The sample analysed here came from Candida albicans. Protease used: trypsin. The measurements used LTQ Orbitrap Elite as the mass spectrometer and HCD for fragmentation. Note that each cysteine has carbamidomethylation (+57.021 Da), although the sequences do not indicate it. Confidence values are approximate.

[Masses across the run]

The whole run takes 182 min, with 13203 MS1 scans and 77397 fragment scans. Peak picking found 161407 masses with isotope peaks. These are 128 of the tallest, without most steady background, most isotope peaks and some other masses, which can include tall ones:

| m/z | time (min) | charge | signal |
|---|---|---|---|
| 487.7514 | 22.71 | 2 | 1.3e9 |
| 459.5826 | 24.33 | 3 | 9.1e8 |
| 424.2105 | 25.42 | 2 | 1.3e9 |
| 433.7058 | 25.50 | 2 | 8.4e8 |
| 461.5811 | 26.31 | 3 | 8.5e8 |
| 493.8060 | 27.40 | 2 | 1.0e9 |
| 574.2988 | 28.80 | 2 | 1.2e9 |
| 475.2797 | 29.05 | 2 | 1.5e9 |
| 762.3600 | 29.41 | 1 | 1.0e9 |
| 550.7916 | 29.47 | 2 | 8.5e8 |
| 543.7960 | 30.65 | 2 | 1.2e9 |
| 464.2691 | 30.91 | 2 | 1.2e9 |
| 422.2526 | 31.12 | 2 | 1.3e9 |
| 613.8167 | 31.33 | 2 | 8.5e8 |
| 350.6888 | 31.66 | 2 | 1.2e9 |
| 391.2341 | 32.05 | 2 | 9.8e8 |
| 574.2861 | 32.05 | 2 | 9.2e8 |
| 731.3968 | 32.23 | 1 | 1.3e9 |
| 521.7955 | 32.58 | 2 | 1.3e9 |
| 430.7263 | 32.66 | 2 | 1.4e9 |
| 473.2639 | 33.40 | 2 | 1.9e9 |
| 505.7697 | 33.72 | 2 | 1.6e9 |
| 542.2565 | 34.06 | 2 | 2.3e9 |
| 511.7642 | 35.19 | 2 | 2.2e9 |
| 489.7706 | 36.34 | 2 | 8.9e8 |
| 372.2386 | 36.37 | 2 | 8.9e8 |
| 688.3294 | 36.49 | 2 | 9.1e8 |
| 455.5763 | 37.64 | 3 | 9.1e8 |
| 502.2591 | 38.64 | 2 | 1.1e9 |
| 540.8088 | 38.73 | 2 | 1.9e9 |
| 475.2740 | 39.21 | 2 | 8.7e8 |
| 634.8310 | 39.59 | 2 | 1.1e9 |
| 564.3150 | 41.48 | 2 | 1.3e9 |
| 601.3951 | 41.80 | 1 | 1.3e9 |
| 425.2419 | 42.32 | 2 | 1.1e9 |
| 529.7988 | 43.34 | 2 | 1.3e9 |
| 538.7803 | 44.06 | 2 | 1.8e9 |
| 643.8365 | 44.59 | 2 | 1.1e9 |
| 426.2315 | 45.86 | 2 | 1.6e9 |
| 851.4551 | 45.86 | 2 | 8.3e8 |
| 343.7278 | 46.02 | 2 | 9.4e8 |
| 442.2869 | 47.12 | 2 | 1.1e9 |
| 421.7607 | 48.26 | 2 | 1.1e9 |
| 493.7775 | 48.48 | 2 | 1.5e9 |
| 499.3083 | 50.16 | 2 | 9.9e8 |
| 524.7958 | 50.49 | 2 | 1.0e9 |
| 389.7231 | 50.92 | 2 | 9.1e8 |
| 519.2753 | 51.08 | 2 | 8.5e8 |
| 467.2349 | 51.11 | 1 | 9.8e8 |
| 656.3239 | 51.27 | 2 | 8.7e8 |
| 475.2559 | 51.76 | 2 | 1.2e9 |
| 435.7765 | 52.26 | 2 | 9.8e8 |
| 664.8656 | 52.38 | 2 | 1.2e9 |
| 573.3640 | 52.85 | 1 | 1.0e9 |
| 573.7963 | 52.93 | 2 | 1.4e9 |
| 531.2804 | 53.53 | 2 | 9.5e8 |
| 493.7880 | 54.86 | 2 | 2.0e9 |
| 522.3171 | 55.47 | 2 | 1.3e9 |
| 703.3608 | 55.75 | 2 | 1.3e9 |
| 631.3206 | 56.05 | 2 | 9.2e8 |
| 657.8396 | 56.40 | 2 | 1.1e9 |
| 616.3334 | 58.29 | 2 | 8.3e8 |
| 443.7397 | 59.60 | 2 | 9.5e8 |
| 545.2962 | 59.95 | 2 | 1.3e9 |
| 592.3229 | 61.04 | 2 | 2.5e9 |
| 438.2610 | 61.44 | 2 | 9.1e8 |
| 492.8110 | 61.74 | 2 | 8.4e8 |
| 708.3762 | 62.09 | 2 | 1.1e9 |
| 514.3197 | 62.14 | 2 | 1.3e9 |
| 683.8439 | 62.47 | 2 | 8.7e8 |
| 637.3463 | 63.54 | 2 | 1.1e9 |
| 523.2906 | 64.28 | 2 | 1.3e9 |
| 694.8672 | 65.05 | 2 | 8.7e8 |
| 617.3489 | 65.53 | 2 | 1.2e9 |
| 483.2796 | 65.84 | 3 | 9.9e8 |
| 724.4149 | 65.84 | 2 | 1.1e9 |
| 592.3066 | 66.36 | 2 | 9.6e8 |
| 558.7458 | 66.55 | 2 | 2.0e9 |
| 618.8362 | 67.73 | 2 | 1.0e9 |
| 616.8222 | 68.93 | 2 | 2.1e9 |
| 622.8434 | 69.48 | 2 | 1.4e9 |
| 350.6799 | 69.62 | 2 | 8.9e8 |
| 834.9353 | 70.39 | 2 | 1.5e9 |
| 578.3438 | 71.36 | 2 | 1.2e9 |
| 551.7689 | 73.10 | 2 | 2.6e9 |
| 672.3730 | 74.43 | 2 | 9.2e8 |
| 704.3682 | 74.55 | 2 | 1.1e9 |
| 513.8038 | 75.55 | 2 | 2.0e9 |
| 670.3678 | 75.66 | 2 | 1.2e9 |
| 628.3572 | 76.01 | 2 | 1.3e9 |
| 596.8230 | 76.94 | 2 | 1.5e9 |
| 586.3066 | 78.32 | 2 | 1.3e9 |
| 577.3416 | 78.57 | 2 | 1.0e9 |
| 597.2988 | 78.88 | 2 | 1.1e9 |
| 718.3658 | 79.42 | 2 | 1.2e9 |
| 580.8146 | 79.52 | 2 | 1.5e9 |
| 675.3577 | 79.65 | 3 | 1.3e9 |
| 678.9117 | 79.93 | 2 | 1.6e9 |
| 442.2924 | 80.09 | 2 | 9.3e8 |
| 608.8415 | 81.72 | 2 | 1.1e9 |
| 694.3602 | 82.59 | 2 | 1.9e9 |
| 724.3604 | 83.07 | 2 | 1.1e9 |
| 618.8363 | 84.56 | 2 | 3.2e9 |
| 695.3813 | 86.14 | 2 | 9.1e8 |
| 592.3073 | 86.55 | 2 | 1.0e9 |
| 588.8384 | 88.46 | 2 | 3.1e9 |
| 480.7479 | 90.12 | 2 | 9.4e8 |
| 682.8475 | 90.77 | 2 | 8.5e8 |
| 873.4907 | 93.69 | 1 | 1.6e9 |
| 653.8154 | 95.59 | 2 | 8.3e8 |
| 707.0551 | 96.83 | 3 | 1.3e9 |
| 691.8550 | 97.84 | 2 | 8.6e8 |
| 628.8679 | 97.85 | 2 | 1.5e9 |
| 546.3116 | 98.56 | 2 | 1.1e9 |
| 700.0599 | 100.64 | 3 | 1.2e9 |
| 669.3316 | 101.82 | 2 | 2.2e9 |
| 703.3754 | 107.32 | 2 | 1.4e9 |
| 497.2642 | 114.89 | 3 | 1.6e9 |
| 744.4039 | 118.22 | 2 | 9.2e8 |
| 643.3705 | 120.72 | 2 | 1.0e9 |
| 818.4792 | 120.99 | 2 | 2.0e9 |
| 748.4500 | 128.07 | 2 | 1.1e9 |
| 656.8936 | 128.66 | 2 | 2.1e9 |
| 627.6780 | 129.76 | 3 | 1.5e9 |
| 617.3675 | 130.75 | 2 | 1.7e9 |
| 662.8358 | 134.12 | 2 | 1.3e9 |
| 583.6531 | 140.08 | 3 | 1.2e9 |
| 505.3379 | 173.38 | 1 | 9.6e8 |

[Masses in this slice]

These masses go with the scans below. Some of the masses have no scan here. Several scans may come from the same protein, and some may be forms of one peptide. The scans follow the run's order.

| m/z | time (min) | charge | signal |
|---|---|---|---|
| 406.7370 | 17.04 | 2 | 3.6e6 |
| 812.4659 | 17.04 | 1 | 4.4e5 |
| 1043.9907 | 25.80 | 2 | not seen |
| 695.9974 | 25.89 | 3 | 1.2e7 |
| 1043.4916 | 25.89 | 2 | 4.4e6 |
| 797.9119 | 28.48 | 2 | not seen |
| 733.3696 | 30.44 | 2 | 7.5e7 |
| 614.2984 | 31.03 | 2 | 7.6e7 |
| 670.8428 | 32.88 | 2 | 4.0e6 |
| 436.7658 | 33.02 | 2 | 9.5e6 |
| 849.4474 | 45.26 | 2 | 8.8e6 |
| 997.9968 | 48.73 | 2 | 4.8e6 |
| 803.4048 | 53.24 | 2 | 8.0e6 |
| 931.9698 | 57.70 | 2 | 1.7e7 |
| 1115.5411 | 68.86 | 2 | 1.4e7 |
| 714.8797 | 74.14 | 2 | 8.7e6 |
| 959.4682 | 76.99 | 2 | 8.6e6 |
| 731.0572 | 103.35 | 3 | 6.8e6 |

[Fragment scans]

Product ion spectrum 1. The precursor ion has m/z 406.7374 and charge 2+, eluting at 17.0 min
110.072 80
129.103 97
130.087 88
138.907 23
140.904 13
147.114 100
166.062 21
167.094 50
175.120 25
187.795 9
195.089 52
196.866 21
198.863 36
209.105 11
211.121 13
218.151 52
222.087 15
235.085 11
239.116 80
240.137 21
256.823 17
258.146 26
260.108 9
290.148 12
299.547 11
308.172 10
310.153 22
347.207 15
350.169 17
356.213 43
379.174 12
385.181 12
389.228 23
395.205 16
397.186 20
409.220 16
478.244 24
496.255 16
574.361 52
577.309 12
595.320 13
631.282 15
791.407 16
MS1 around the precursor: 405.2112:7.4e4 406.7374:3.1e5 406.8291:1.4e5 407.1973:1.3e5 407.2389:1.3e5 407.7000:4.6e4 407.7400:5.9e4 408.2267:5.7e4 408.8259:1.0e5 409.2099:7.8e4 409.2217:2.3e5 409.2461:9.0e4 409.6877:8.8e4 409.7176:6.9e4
Identified fragments:
- y1, 147.114
- y2, 218.151
- y6, 574.361
- y7(2+), 356.213
- b2, 239.116
- b3, 310.153
- b4, 397.186
- b5, 496.255
- b6, 595.320
- y1-H2O, 129.103
- y1-NH3, 130.087
- y7-H2O(2+), 347.207
- b4-H2O, 379.174
- b5-H2O, 478.244
- b6-H2O, 577.309
- a2, 211.121
- HA internal, 209.105
- ASV-H2O internal, 240.137
- ASV internal, 258.146
- HASV internal, 395.205
- Imm-H, 110.072
Peptide matches:
  THASVVAK	high, 99%
Protein: Uncharacterized protein (CAALFM_C111200WA, A0A1D8PF42)

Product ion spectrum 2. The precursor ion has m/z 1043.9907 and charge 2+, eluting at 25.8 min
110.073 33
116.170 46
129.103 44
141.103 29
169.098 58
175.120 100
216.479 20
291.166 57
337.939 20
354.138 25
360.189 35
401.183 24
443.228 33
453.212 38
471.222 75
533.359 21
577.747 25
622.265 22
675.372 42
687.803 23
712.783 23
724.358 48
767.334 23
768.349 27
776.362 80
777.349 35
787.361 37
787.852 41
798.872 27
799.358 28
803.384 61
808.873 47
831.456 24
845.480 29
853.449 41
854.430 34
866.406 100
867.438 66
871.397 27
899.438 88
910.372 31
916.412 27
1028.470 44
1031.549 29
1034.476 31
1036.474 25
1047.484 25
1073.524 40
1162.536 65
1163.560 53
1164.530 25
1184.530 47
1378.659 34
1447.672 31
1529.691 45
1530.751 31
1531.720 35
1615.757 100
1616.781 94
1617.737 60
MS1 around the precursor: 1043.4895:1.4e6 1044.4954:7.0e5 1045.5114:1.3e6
Identified fragments:
- y3, 291.166
- y7, 675.372
- y11, 1073.524
- y15, 1447.672
- y17, 1615.757
- b2, 169.098
- b5, 471.222
- y1-H2O, 129.103
- b5-H2O, 453.212
- a2, 141.103
- a5, 443.228
- parent-H2O(2+), 1034.476
- Imm-H, 110.073
Peptide matches:
  APSSQPAADSTHSSSPSSISGK selected as M+1	fairly high, 90%
Protein: Uncharacterized protein (CAALFM_C111200WA, A0A1D8PF42)

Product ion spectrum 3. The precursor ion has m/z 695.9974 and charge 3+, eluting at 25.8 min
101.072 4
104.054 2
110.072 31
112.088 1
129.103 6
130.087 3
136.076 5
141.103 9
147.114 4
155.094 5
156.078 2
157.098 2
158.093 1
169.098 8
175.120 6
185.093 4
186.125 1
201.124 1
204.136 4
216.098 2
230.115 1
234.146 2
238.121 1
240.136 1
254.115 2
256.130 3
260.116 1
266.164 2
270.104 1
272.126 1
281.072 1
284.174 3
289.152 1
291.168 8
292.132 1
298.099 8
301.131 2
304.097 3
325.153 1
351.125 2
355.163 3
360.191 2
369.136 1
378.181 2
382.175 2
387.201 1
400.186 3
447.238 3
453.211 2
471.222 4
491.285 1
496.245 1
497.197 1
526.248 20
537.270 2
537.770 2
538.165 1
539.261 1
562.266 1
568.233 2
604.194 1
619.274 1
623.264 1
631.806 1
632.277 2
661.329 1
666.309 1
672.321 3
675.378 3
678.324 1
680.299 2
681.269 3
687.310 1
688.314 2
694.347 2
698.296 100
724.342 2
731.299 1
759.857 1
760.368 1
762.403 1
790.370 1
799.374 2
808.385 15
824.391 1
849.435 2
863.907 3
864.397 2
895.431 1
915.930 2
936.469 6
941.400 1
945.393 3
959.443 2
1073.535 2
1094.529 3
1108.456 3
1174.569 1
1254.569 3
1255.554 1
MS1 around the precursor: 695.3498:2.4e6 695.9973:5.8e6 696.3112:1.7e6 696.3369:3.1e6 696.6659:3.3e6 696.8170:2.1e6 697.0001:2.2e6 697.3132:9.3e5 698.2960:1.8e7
Identified fragments:
- y1, 147.114
- y2, 204.136
- y3, 291.168
- y5, 491.285
- y8, 762.403
- y9, 849.435
- y10, 936.469
- y11, 1073.535
- y11(2+), 537.270
- y12, 1174.569
- y15(2+), 724.342
- y16(2+), 759.857
- y17(2+), 808.385
- y19(2+), 915.930
- y20(2+), 959.443
- y21(3+), 672.321
- b2, 169.098
- b3, 256.130
- b5, 471.222
- b13(2+), 619.274
- y1-H2O, 129.103
- y1-NH3, 130.087
- y2-H2O, 186.125
- y17-H2O(2+), 799.374
- y18-NH3(2+), 863.907
- b3-H2O, 238.121
- b4-H2O, 325.153
- b5-H2O, 453.211
- a2, 141.103
- PAA internal, 240.136
- PSS-H2O internal, 254.115
- PSS internal, 272.126
- PAAD internal, 355.163
- PSSQ internal, 400.186
- Imm-Q, 101.072
- Imm-H, 110.072
- y11(2+) iso1, 537.770
Peptide matches:
  APSSQPAADSTHSSSPSSISGK	high, 99%
Protein: Uncharacterized protein (CAALFM_C111200WA, A0A1D8PF42)

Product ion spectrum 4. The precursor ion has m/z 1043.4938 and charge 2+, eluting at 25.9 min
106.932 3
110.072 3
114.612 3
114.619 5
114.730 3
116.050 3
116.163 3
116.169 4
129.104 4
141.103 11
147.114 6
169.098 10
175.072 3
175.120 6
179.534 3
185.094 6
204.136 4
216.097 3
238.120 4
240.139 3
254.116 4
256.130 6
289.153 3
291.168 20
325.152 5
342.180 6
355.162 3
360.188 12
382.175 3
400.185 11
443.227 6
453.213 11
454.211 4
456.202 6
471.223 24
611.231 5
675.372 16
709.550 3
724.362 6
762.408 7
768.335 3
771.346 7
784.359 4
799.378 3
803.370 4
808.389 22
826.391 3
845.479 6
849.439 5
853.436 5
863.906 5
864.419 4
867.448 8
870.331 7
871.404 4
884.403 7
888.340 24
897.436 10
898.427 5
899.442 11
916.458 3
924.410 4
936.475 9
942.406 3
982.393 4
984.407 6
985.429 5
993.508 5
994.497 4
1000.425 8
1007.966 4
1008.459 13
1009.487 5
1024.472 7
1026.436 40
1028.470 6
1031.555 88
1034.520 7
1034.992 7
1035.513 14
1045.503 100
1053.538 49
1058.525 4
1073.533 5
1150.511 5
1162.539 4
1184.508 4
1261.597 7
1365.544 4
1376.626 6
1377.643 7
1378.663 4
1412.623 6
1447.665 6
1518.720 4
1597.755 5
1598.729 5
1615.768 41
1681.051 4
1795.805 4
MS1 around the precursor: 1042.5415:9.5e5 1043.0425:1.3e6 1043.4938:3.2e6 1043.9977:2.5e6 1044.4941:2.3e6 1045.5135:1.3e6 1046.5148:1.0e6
The same neutral mass as scan 3, in a different charge state and at about the same time. The peaks in common include scan 3's y1, y2, y3, y8, y9, y10, y11 and y17(2+).
Identified fragments:
- y1, 147.114
- y2, 204.136
- y3, 291.168
- y7, 675.372
- y8, 762.408
- y9, 849.439
- y10, 936.475
- y11, 1073.533
- y13, 1261.597
- y14, 1376.626
- y15, 1447.665
- y16, 1518.720
- y17, 1615.768
- y17(2+), 808.389
- y21(2+), 1007.966
- b2, 169.098
- b3, 256.130
- b5, 471.223
- b12, 1150.511
- b19, 1795.805
- b19(2+), 898.427
- y1-H2O, 129.104
- y17-H2O, 1597.755
- y17-NH3, 1598.729
- y17-H2O(2+), 799.378
- y18-NH3(2+), 863.906
- b3-H2O, 238.120
- b4-H2O, 325.152
- b5-H2O, 453.213
- a2, 141.103
- a5, 443.227
- parent-NH3(2+), 1034.992
- PAAD internal, 355.162
- PSSQ internal, 400.185
- Imm-H, 110.072
Peptide matches:
  APSSQPAADSTHSSSPSSISGK	high, 99%
Protein: Uncharacterized protein (CAALFM_C111200WA, A0A1D8PF42)

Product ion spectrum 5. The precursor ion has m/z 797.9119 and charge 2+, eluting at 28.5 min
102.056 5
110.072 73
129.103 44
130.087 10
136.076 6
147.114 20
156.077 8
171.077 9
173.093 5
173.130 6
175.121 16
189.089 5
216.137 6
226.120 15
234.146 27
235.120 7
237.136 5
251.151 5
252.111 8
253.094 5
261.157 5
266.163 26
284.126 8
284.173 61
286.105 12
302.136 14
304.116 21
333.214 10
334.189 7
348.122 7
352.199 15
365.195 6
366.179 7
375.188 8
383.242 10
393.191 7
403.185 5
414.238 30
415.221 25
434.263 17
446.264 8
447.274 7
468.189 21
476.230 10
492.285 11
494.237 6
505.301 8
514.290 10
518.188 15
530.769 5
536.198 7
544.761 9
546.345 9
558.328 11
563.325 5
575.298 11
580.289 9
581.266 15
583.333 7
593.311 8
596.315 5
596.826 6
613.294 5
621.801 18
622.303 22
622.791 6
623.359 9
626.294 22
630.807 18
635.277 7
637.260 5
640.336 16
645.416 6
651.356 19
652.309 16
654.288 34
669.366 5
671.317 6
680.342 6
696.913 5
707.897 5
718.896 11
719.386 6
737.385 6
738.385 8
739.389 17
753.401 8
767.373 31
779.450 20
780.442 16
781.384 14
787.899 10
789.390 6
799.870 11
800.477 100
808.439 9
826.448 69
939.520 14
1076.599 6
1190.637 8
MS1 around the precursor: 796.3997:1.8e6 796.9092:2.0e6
Identified fragments:
- y1, 147.114
- y2, 234.146
- y3, 333.214
- y4, 434.263
- y5, 505.301
- y7(2+), 365.195
- y8, 826.448
- y9, 939.520
- y10, 1076.599
- y11, 1190.637
- y14(2+), 753.401
- b2, 189.089
- b3, 304.116
- b4, 403.185
- b6, 654.288
- b7, 767.373
- b9(2+), 476.230
- b10(2+), 544.761
- b11(2+), 580.289
- b12(2+), 630.807
- b13(2+), 680.342
- y1-H2O, 129.103
- y1-NH3, 130.087
- y2-H2O, 216.137
- y8-H2O, 808.439
- b2-H2O, 171.077
- b3-H2O, 286.105
- b6-NH3, 637.260
- b7-H2O(2+), 375.188
- b12-H2O(2+), 621.801
- a6, 626.294
- parent-H2O(2+), 787.899
- PSHA internal, 393.191
- PSHAT internal, 494.237
- PSHATV internal, 593.311
- Imm-H, 110.072
- b12-H2O(2+) iso1, 622.303
Peptide matches:
  STDVNHIPSHATVSK selected as M+2	high, 99%
Protein: Uncharacterized protein (CAALFM_C111200WA, A0A1D8PF42)

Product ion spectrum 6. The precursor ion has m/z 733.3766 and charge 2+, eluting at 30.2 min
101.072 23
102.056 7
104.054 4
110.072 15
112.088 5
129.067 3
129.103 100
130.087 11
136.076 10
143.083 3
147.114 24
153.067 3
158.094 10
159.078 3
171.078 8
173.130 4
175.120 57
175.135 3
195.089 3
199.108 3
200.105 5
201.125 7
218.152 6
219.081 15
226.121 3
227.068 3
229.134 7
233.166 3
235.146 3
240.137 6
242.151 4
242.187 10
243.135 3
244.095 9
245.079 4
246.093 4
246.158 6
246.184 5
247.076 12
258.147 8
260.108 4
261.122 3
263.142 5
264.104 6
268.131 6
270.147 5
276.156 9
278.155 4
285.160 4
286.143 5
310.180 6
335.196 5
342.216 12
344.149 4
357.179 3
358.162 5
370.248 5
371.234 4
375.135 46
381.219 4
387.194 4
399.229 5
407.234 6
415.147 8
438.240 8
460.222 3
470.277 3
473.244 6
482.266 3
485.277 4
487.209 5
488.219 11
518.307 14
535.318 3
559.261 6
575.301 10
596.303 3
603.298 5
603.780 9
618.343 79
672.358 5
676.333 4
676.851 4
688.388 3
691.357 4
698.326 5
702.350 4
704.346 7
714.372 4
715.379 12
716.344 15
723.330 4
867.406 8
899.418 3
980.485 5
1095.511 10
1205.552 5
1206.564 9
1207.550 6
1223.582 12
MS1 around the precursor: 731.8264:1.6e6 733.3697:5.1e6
Identified fragments:
- y1, 147.114
- y2, 218.152
- y3, 381.219
- y4, 438.240
- y5, 575.301
- y6, 704.346
- y7, 867.406
- y8, 980.485
- y9, 1095.511
- y10, 1223.582
- y11(2+), 676.333
- b2, 242.187
- b3, 370.248
- b4, 485.277
- y1-H2O, 129.103
- y1-NH3, 130.087
- y2-NH3, 201.125
- y10-H2O, 1205.552
- y10-NH3, 1206.564
- y10-H2O(2+), 603.298
- y10-NH3(2+), 603.780
- QDI internal, 357.179
- Imm-Q, 101.072
- Imm-E, 102.056
- Imm-H, 110.072
- Imm-Y, 136.076
Peptide matches:
  LKQDIYEHGYAK selected as M+1	fairly high, 90%
Protein: Uncharacterized protein (CAALFM_C111200WA, A0A1D8PF42)

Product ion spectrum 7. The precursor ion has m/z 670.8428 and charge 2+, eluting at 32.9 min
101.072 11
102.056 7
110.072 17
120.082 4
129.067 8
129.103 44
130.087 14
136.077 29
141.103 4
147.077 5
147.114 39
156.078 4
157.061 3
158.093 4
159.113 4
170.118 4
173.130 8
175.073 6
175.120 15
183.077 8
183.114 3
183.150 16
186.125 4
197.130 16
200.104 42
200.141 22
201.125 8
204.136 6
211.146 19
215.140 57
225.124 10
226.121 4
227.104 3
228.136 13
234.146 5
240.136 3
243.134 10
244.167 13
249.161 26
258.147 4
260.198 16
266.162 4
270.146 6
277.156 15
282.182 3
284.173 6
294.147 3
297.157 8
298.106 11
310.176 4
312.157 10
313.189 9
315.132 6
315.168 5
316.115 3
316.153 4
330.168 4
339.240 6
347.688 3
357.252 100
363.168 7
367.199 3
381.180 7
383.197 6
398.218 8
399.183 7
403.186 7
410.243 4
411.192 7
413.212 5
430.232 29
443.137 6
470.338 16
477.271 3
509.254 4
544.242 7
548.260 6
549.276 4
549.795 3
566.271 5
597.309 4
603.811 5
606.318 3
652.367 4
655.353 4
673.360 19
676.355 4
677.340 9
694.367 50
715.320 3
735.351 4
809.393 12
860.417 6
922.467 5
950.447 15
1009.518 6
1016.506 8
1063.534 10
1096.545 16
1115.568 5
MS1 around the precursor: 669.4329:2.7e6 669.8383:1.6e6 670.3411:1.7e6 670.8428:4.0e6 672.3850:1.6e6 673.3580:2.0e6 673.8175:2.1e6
Identified fragments:
- y1, 147.114
- y2, 284.173
- y3, 398.218
- y5, 597.309
- y6, 694.367
- y6(2+), 347.688
- y7, 809.393
- y8, 922.467
- y9, 1009.518
- y10, 1096.545
- b2, 243.134
- b3, 330.168
- y1-H2O, 129.103
- y1-NH3, 130.087
- y2-H2O, 266.162
- y4-NH3, 509.254
- y6-NH3, 677.340
- b2-H2O, 225.124
- b3-H2O, 312.157
- b4-H2O, 399.183
- a1, 102.056
- a2, 215.140
- PAQ internal, 297.157
- SLD internal, 316.153
- SSLD internal, 403.186
- PAQNH internal, 548.260
- Imm-Q, 101.072
- Imm-H, 110.072
Peptide matches:
  EISSLDPAQNHK selected as M+2	high, 99%
Protein: Uncharacterized protein (CAALFM_C111200WA, A0A1D8PF42)

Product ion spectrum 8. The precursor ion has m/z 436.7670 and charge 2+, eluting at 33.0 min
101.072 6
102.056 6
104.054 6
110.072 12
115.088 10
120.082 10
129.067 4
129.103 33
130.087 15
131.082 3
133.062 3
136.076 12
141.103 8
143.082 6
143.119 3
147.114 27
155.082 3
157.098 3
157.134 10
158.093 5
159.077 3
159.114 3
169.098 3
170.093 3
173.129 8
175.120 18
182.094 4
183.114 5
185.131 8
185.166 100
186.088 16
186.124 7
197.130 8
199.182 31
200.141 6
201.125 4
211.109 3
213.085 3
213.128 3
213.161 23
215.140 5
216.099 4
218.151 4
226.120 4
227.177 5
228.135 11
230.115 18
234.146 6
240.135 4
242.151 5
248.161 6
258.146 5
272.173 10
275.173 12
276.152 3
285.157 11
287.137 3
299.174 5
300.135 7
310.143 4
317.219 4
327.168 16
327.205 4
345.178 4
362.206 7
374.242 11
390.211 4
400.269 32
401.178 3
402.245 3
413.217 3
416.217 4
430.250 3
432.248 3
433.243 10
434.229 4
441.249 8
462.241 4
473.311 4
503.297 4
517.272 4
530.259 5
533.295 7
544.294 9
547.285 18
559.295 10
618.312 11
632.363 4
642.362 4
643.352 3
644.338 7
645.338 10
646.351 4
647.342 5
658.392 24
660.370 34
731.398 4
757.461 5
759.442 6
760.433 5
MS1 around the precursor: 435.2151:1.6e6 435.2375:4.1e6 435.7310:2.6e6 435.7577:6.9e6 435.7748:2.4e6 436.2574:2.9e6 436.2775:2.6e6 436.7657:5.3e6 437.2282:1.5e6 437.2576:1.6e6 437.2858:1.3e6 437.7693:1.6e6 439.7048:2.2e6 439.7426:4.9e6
Identified fragments:
- y1, 147.114
- y2, 248.161
- y3, 362.206
- y4, 433.243
- y5, 547.285
- y6, 660.370
- y7, 759.442
- b2, 213.161
- y1-H2O, 129.103
- y1-NH3, 130.087
- y3-NH3, 345.178
- y4-NH3, 416.217
- y5-NH3, 530.259
- y6-H2O, 642.362
- a2, 185.166
- ANT internal, 287.137
- INA internal, 299.174
- VIN internal, 327.205
- NANT internal, 401.178
- INAN internal, 413.217
Peptide matches:
  LVINANTK	high, 99%
Protein: Uncharacterized protein (CAALFM_C111200WA, A0A1D8PF42)
Likely co-fragmented peptide: LVGQVVGAK, 2+, precursor 435.78. Ions: y2 218.151, y3 275.173, y4 374.242, y5 473.311, y7 658.392, y8 757.461

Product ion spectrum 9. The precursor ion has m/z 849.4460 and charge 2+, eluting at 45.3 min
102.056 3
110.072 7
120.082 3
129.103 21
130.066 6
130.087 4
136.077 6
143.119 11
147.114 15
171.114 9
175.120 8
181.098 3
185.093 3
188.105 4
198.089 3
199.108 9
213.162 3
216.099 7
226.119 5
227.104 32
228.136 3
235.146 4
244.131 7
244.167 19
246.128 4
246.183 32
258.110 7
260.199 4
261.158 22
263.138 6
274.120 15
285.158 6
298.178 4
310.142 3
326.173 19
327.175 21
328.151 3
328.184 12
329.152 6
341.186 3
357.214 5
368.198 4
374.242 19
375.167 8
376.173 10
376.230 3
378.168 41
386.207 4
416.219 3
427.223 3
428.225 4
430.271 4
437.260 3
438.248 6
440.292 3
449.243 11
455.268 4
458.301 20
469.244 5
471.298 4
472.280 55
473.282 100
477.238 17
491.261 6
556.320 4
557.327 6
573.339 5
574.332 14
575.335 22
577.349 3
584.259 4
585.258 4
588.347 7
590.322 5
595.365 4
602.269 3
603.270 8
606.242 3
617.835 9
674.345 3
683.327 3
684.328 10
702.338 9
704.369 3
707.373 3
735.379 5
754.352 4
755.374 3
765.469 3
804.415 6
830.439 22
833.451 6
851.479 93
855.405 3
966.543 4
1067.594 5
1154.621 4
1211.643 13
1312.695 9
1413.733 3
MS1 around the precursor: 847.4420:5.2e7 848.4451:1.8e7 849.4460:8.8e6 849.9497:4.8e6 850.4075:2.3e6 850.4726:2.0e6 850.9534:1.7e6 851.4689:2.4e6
Identified fragments:
- y1, 147.114
- y2, 260.199
- y4, 458.301
- y5, 595.365
- y7, 765.469
- y9, 966.543
- y10, 1067.594
- y11, 1154.621
- y12, 1211.643
- y13, 1312.695
- y14, 1413.733
- y14(2+), 707.373
- b2, 171.114
- b3, 285.158
- b4, 386.207
- y1-H2O, 129.103
- y1-NH3, 130.087
- y4-H2O, 440.292
- y5-H2O, 577.349
- b4-H2O, 368.198
- b5-H2O, 469.244
- a2, 143.119
- Imm-H, 110.072
Peptide matches:
  GLNTTGSTNSGLHPTLK	fairly high, 90%
Protein: Uncharacterized protein (CAALFM_C111200WA, A0A1D8PF42)

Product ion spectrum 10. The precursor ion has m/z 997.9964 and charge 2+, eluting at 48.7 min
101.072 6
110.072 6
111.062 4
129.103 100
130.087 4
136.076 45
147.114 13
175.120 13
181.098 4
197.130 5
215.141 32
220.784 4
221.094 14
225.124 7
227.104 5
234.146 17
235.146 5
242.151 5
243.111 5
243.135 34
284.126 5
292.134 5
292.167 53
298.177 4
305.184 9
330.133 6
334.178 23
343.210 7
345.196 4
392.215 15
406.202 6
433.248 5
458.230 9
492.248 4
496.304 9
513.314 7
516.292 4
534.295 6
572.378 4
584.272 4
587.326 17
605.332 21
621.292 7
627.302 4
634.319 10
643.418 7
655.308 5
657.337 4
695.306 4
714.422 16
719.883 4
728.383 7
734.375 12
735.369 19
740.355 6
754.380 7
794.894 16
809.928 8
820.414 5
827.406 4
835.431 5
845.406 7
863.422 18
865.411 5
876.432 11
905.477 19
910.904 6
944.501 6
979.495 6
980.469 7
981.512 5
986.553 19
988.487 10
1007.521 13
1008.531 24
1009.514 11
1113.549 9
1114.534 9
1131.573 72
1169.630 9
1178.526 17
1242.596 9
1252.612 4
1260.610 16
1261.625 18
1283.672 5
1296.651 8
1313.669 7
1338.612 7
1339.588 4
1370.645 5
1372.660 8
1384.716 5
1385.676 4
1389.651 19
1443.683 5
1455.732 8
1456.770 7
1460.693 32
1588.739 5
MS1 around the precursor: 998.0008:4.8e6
Identified fragments:
- y1, 147.114
- y2, 234.146
- y3, 305.184
- y4, 392.215
- y6, 634.319
- y7, 735.369
- y9, 905.477
- y11, 1131.573
- y12, 1260.610
- y13, 1389.651
- y14, 1460.693
- y15(2+), 794.894
- y16(2+), 876.432
- b2, 243.135
- b3, 406.202
- b4, 534.295
- b5, 605.332
- b6, 734.375
- b7, 863.422
- b15(2+), 845.406
- y1-H2O, 129.103
- y1-NH3, 130.087
- y11-H2O, 1113.549
- y11-NH3, 1114.534
- y14-NH3, 1443.683
- b2-H2O, 225.124
- b5-H2O, 587.326
- b11-NH3, 1242.596
- a2, 215.141
- parent-H2O(2+), 988.487
- EP internal, 227.104
- NQ internal, 243.111
- PEG internal, 284.126
- YK internal, 292.167
- AEE internal, 330.133
- KAEE internal, 458.230
- YKAE internal, 492.248
- Imm-Q, 101.072
- Imm-Y, 136.076
- y2 iso1, 235.146
Peptide matches:
  EIYKAEEPEGLTNQSASK selected as M+1	high, 99%
Protein: Uncharacterized protein (CAALFM_C111200WA, A0A1D8PF42)

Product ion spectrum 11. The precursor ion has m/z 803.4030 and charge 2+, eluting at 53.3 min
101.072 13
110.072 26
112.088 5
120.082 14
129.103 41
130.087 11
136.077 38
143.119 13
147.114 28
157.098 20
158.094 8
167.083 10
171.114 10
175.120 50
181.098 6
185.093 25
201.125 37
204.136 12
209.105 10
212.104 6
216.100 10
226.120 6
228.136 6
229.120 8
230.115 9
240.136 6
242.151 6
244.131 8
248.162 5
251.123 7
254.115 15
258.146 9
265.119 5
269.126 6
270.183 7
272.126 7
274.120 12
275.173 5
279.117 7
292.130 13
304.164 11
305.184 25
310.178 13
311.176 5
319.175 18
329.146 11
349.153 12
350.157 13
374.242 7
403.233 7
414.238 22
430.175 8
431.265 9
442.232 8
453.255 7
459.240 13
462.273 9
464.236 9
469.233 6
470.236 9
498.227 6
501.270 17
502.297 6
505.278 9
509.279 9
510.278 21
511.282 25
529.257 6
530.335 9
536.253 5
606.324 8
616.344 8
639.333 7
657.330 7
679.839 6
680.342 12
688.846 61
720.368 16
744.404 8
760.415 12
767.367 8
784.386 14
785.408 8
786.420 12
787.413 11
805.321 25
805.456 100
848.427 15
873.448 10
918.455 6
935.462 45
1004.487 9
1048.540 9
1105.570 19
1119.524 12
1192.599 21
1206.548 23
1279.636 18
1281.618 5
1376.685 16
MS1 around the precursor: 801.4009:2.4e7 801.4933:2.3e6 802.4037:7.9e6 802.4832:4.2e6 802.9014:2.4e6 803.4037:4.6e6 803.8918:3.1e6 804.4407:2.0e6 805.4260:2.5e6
Identified fragments:
- y1, 175.120
- y3, 319.175
- y5, 505.278
- y6, 606.324
- y7, 720.368
- y8, 848.427
- y9, 935.462
- y10, 1048.540
- y11, 1105.570
- y12, 1192.599
- y13, 1279.636
- y14, 1376.685
- y14(2+), 688.846
- b2, 229.120
- y1-NH3, 158.094
- y14-H2O(2+), 679.839
- a2, 201.125
- SVG-H2O internal, 226.120
- SGL-H2O internal, 240.136
- SVG internal, 244.131
- PSS-H2O internal, 254.115
- SGL internal, 258.146
- PSS internal, 272.126
- PSSG internal, 329.146
- PSSGL internal, 442.232
- Imm-Q, 101.072
- Imm-R-NH3, 112.088
- y14-H2O(2+) iso1, 680.342
Peptide matches:
  DIPSSGLSQNTSVGSR selected as M+1	high, 99%
Protein: Uncharacterized protein (CAALFM_C111200WA, A0A1D8PF42)

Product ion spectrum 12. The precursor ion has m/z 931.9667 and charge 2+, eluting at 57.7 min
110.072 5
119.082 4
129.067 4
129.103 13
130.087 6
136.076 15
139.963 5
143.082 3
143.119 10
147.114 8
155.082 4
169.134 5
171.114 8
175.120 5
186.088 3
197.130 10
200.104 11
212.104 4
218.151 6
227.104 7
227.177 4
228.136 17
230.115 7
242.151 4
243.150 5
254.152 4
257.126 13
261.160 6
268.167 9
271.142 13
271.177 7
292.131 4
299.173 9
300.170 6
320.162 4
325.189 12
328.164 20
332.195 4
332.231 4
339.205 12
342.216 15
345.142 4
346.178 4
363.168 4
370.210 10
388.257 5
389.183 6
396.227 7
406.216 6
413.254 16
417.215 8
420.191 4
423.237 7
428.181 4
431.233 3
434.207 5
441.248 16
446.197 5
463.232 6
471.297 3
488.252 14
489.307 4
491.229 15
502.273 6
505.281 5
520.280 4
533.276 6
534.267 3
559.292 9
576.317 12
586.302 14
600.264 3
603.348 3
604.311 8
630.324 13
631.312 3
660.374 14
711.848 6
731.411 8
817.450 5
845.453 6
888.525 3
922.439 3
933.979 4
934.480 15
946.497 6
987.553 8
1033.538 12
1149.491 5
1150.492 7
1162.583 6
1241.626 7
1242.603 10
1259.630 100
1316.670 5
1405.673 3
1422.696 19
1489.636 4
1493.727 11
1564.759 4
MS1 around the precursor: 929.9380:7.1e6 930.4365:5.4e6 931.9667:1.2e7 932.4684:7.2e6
Identified fragments:
- y1, 147.114
- y2, 218.151
- y4, 388.257
- y5, 489.307
- y6, 603.348
- y7, 660.374
- y8, 731.411
- y9, 845.453
- y10, 946.497
- y11, 1033.538
- y12, 1162.583
- y13, 1259.630
- y13(2+), 630.324
- y14, 1422.696
- y14(2+), 711.848
- y15, 1493.727
- y16, 1564.759
- b2, 171.114
- b3, 228.136
- b4, 299.173
- b5, 370.210
- b6, 441.248
- b7, 604.311
- y1-H2O, 129.103
- y1-NH3, 130.087
- y5-H2O, 471.297
- y13-H2O, 1241.626
- y13-NH3, 1242.603
- y14-NH3, 1405.673
- b6-H2O, 423.237
- b7-H2O, 586.302
- a2, 143.119
- a4, 271.177
- a5, 342.216
- a6, 413.254
- a7, 576.317
- GA internal, 129.067
- AA internal, 143.082
- NA internal, 186.088
- GAA internal, 200.104
- PE internal, 227.104
- IGA internal, 242.151
- GAAA internal, 271.142
- PESTNA internal, 600.264
- Imm-Y, 136.076
Peptide matches:
  GIGAAAYPESTNAGNTGLAK	high, 99%
Protein: Uncharacterized protein (CAALFM_C111200WA, A0A1D8PF42)

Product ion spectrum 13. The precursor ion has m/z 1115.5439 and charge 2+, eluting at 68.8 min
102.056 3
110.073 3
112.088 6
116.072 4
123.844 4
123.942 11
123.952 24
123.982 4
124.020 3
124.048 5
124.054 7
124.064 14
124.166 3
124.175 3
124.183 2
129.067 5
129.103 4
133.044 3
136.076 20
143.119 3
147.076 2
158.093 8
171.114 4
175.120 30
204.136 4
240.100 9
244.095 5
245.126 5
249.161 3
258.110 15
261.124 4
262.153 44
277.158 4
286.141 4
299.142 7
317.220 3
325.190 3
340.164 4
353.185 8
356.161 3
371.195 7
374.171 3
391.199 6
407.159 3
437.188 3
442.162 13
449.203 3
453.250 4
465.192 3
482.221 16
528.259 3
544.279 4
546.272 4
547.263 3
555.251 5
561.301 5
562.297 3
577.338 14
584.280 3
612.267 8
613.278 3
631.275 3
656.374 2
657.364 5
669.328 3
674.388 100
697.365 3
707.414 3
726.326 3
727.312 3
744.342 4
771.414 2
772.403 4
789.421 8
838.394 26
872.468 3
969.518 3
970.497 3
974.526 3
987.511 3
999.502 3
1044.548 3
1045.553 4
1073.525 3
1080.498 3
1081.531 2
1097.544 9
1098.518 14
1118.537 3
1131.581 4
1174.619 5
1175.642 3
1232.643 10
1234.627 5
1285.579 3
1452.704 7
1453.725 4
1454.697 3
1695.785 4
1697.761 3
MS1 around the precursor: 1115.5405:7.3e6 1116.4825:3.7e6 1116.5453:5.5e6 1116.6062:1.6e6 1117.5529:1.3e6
Identified fragments:
- y2, 204.136
- y3, 317.220
- y5, 577.338
- y7, 771.414
- y8, 872.468
- y10, 1044.548
- y11, 1131.581
- y12, 1232.643
- y14, 1452.704
- y16, 1695.785
- b2, 258.110
- b3, 371.195
- y1-H2O, 129.103
- y6-NH3, 697.365
- b2-H2O, 240.100
- b3-H2O, 353.185
- b5-NH3, 631.275
- a1, 102.056
- Imm-H, 110.073
- Imm-Y, 136.076
- y10 iso1, 1045.553
Peptide matches:
  EQLYNEGYTSATTGHPYLGK selected as M+1	fairly high, 90%
Protein: Uncharacterized protein (CAALFM_C111200WA, A0A1D8PF42)

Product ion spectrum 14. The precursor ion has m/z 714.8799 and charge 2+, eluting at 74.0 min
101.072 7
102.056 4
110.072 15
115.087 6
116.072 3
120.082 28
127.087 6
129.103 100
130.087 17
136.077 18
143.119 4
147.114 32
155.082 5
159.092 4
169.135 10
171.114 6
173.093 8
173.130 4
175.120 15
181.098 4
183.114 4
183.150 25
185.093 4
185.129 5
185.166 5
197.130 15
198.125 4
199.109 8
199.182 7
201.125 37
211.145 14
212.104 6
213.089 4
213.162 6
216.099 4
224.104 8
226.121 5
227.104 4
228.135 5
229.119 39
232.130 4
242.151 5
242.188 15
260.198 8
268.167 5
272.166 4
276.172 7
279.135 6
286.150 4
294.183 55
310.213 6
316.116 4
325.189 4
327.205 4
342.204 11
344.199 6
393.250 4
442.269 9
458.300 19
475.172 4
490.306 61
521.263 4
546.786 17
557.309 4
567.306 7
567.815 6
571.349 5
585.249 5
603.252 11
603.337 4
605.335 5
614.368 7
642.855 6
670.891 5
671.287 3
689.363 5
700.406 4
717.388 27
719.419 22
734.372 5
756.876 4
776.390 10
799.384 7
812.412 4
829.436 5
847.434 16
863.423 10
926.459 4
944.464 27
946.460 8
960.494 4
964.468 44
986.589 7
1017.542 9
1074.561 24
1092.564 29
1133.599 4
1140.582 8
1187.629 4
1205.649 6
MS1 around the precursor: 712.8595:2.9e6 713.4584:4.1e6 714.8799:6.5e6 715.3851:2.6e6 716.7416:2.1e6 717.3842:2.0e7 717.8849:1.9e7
Identified fragments:
- y1, 175.120
- y6, 689.363
- y7, 776.390
- y8, 847.434
- y10, 1017.542
- y11, 1074.561
- y12, 1187.629
- y13(2+), 642.855
- b11, 926.459
- b3-H2O, 224.104
- Imm-E, 102.056
Peptide matches:
  GSPLGGLASGETNIR	fairly high, 90%
Protein: Uncharacterized protein (CAALFM_C111200WA, A0A1D8PF42)

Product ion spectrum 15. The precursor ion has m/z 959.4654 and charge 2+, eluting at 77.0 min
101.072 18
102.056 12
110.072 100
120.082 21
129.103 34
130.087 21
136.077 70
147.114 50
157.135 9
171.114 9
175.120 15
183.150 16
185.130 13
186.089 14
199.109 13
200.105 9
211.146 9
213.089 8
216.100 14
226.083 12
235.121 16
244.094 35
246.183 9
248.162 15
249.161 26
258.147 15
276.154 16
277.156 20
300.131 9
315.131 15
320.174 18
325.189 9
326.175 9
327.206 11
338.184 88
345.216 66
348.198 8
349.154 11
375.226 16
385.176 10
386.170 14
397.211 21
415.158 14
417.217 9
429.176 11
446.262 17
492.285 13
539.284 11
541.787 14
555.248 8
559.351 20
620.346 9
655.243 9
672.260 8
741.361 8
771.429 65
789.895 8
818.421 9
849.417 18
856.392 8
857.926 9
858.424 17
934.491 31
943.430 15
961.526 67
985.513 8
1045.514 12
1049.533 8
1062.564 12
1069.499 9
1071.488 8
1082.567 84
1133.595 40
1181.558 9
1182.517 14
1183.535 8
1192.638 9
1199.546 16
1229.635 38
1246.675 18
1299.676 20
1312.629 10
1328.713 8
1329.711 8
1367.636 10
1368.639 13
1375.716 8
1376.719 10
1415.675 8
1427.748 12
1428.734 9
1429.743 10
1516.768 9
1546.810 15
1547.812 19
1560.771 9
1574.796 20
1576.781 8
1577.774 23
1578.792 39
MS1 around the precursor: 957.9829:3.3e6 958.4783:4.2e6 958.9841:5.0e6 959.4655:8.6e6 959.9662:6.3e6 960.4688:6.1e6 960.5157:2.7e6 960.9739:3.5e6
Identified fragments:
- y1, 147.114
- y2, 276.154
- y3, 375.226
- y4, 446.262
- y5, 559.351
- y7, 771.429
- y8, 934.491
- y9, 1062.564
- y10, 1133.595
- y11, 1246.675
- y12, 1375.716
- b2, 244.094
- b4, 415.158
- b6, 672.260
- b8, 856.392
- y1-H2O, 129.103
- y1-NH3, 130.087
- y2-H2O, 258.147
- y9-NH3, 1045.514
- y11-NH3, 1229.635
- b2-H2O, 226.083
- b6-NH3, 655.243
- a2, 216.100
- NGQ internal, 300.131
- GQE internal, 315.131
- PDL internal, 326.175
- PDLA internal, 397.211
- ENGQ internal, 429.176
- Imm-Q, 101.072
- Imm-E, 102.056
- Imm-Y, 136.077
- y12 iso1, 1376.719
Peptide matches:
  NENGQEIAQYPDLAVEK	high, 99%
Protein: Uncharacterized protein (CAALFM_C111200WA, A0A1D8PF42)
Likely co-fragmented peptide: TVHPIGEISDYEEAQVK, 2+, precursor 957.98. Ions: y2 246.183, b3 338.184, b10 1049.533, y12 1367.636, y14 1577.774

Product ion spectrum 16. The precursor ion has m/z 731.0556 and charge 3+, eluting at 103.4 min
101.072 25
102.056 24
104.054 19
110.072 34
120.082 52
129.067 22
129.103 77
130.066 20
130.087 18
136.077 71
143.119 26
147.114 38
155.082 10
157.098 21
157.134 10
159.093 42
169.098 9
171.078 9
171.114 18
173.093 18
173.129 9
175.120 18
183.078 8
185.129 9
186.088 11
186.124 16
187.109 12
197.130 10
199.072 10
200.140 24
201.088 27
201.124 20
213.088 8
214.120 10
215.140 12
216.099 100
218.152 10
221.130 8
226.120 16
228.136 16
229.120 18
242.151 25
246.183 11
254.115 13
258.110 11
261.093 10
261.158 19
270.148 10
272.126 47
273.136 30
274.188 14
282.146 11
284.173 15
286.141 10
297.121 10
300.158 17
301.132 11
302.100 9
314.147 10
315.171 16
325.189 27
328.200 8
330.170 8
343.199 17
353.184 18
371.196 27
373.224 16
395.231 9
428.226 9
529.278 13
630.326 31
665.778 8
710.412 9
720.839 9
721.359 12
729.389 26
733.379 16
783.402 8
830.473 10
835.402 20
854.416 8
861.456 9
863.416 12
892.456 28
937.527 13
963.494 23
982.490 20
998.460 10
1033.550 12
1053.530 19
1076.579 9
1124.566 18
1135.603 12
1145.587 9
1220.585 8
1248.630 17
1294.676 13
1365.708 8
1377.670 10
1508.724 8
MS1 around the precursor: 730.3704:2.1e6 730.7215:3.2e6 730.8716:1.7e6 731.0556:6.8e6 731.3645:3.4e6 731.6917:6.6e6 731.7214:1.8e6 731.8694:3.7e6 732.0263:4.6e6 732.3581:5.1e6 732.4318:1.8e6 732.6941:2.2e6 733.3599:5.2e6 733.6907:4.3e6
Identified fragments:
- y1, 147.114
- y2, 284.173
- y7, 783.402
- y10, 982.490
- y11, 1053.530
- y12, 1124.566
- y14, 1294.676
- y15, 1365.708
- b2, 201.088
- b3, 272.126
- b4, 371.196
- y1-H2O, 129.103
- y1-NH3, 130.087
- b2-H2O, 183.078
- b3-H2O, 254.115
- b4-H2O, 353.184
- a1, 102.056
- a2, 173.093
- a4, 343.199
- GGA internal, 186.088
- VGG internal, 214.120
- AAV internal, 242.151
- Imm-H, 110.072
- Imm-F, 120.082
Peptide matches:
  EAAVVGGAGLAGLAAGAAGTFGHHK selected as M+1	high, 99%
Protein: Uncharacterized protein (CAALFM_C111200WA, A0A1D8PF42)

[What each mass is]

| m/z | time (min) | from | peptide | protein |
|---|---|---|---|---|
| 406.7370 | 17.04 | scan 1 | THASVVAK | Uncharacterized protein (A0A1D8PF42) |
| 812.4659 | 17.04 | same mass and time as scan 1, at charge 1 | THASVVAK | Uncharacterized protein (A0A1D8PF42) |
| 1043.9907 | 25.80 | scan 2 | APSSQPAADSTHSSSPSSISGK selected as M+1 | Uncharacterized protein (A0A1D8PF42) |
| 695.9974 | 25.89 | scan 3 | APSSQPAADSTHSSSPSSISGK | Uncharacterized protein (A0A1D8PF42) |
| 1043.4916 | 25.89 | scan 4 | APSSQPAADSTHSSSPSSISGK | Uncharacterized protein (A0A1D8PF42) |
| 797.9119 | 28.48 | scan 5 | STDVNHIPSHATVSK selected as M+2 | Uncharacterized protein (A0A1D8PF42) |
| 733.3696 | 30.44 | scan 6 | LKQDIYEHGYAK selected as M+1 | Uncharacterized protein (A0A1D8PF42) |
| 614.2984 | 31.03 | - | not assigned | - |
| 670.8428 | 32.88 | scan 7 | EISSLDPAQNHK selected as M+2 | Uncharacterized protein (A0A1D8PF42) |
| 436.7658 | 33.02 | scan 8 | LVINANTK | Uncharacterized protein (A0A1D8PF42) |
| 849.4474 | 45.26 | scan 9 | GLNTTGSTNSGLHPTLK | Uncharacterized protein (A0A1D8PF42) |
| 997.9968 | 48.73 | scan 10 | EIYKAEEPEGLTNQSASK selected as M+1 | Uncharacterized protein (A0A1D8PF42) |
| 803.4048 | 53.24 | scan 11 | DIPSSGLSQNTSVGSR selected as M+1 | Uncharacterized protein (A0A1D8PF42) |
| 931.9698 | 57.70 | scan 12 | GIGAAAYPESTNAGNTGLAK | Uncharacterized protein (A0A1D8PF42) |
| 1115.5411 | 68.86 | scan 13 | EQLYNEGYTSATTGHPYLGK selected as M+1 | Uncharacterized protein (A0A1D8PF42) |
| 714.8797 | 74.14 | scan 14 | GSPLGGLASGETNIR | Uncharacterized protein (A0A1D8PF42) |
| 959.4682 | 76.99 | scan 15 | NENGQEIAQYPDLAVEK | Uncharacterized protein (A0A1D8PF42) |
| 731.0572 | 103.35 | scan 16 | EAAVVGGAGLAGLAAGAAGTFGHHK selected as M+1 | Uncharacterized protein (A0A1D8PF42) |

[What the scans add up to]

- Scans 1, 2, 3, 4, 5, 6, 7, 8, 9, 10, 11, 12, 13, 14, 15 and 16: 14 peptides of Uncharacterized protein (CAALFM_C111200WA, A0A1D8PF42). These scans cover residues 1726-1762, 1774-1785, 1819-1830, 1855-1879, 1946-2009, 2071-2085, 2150-2157, 2172-2188, 2333-2352 and 2443-2457 of its 2551 residues.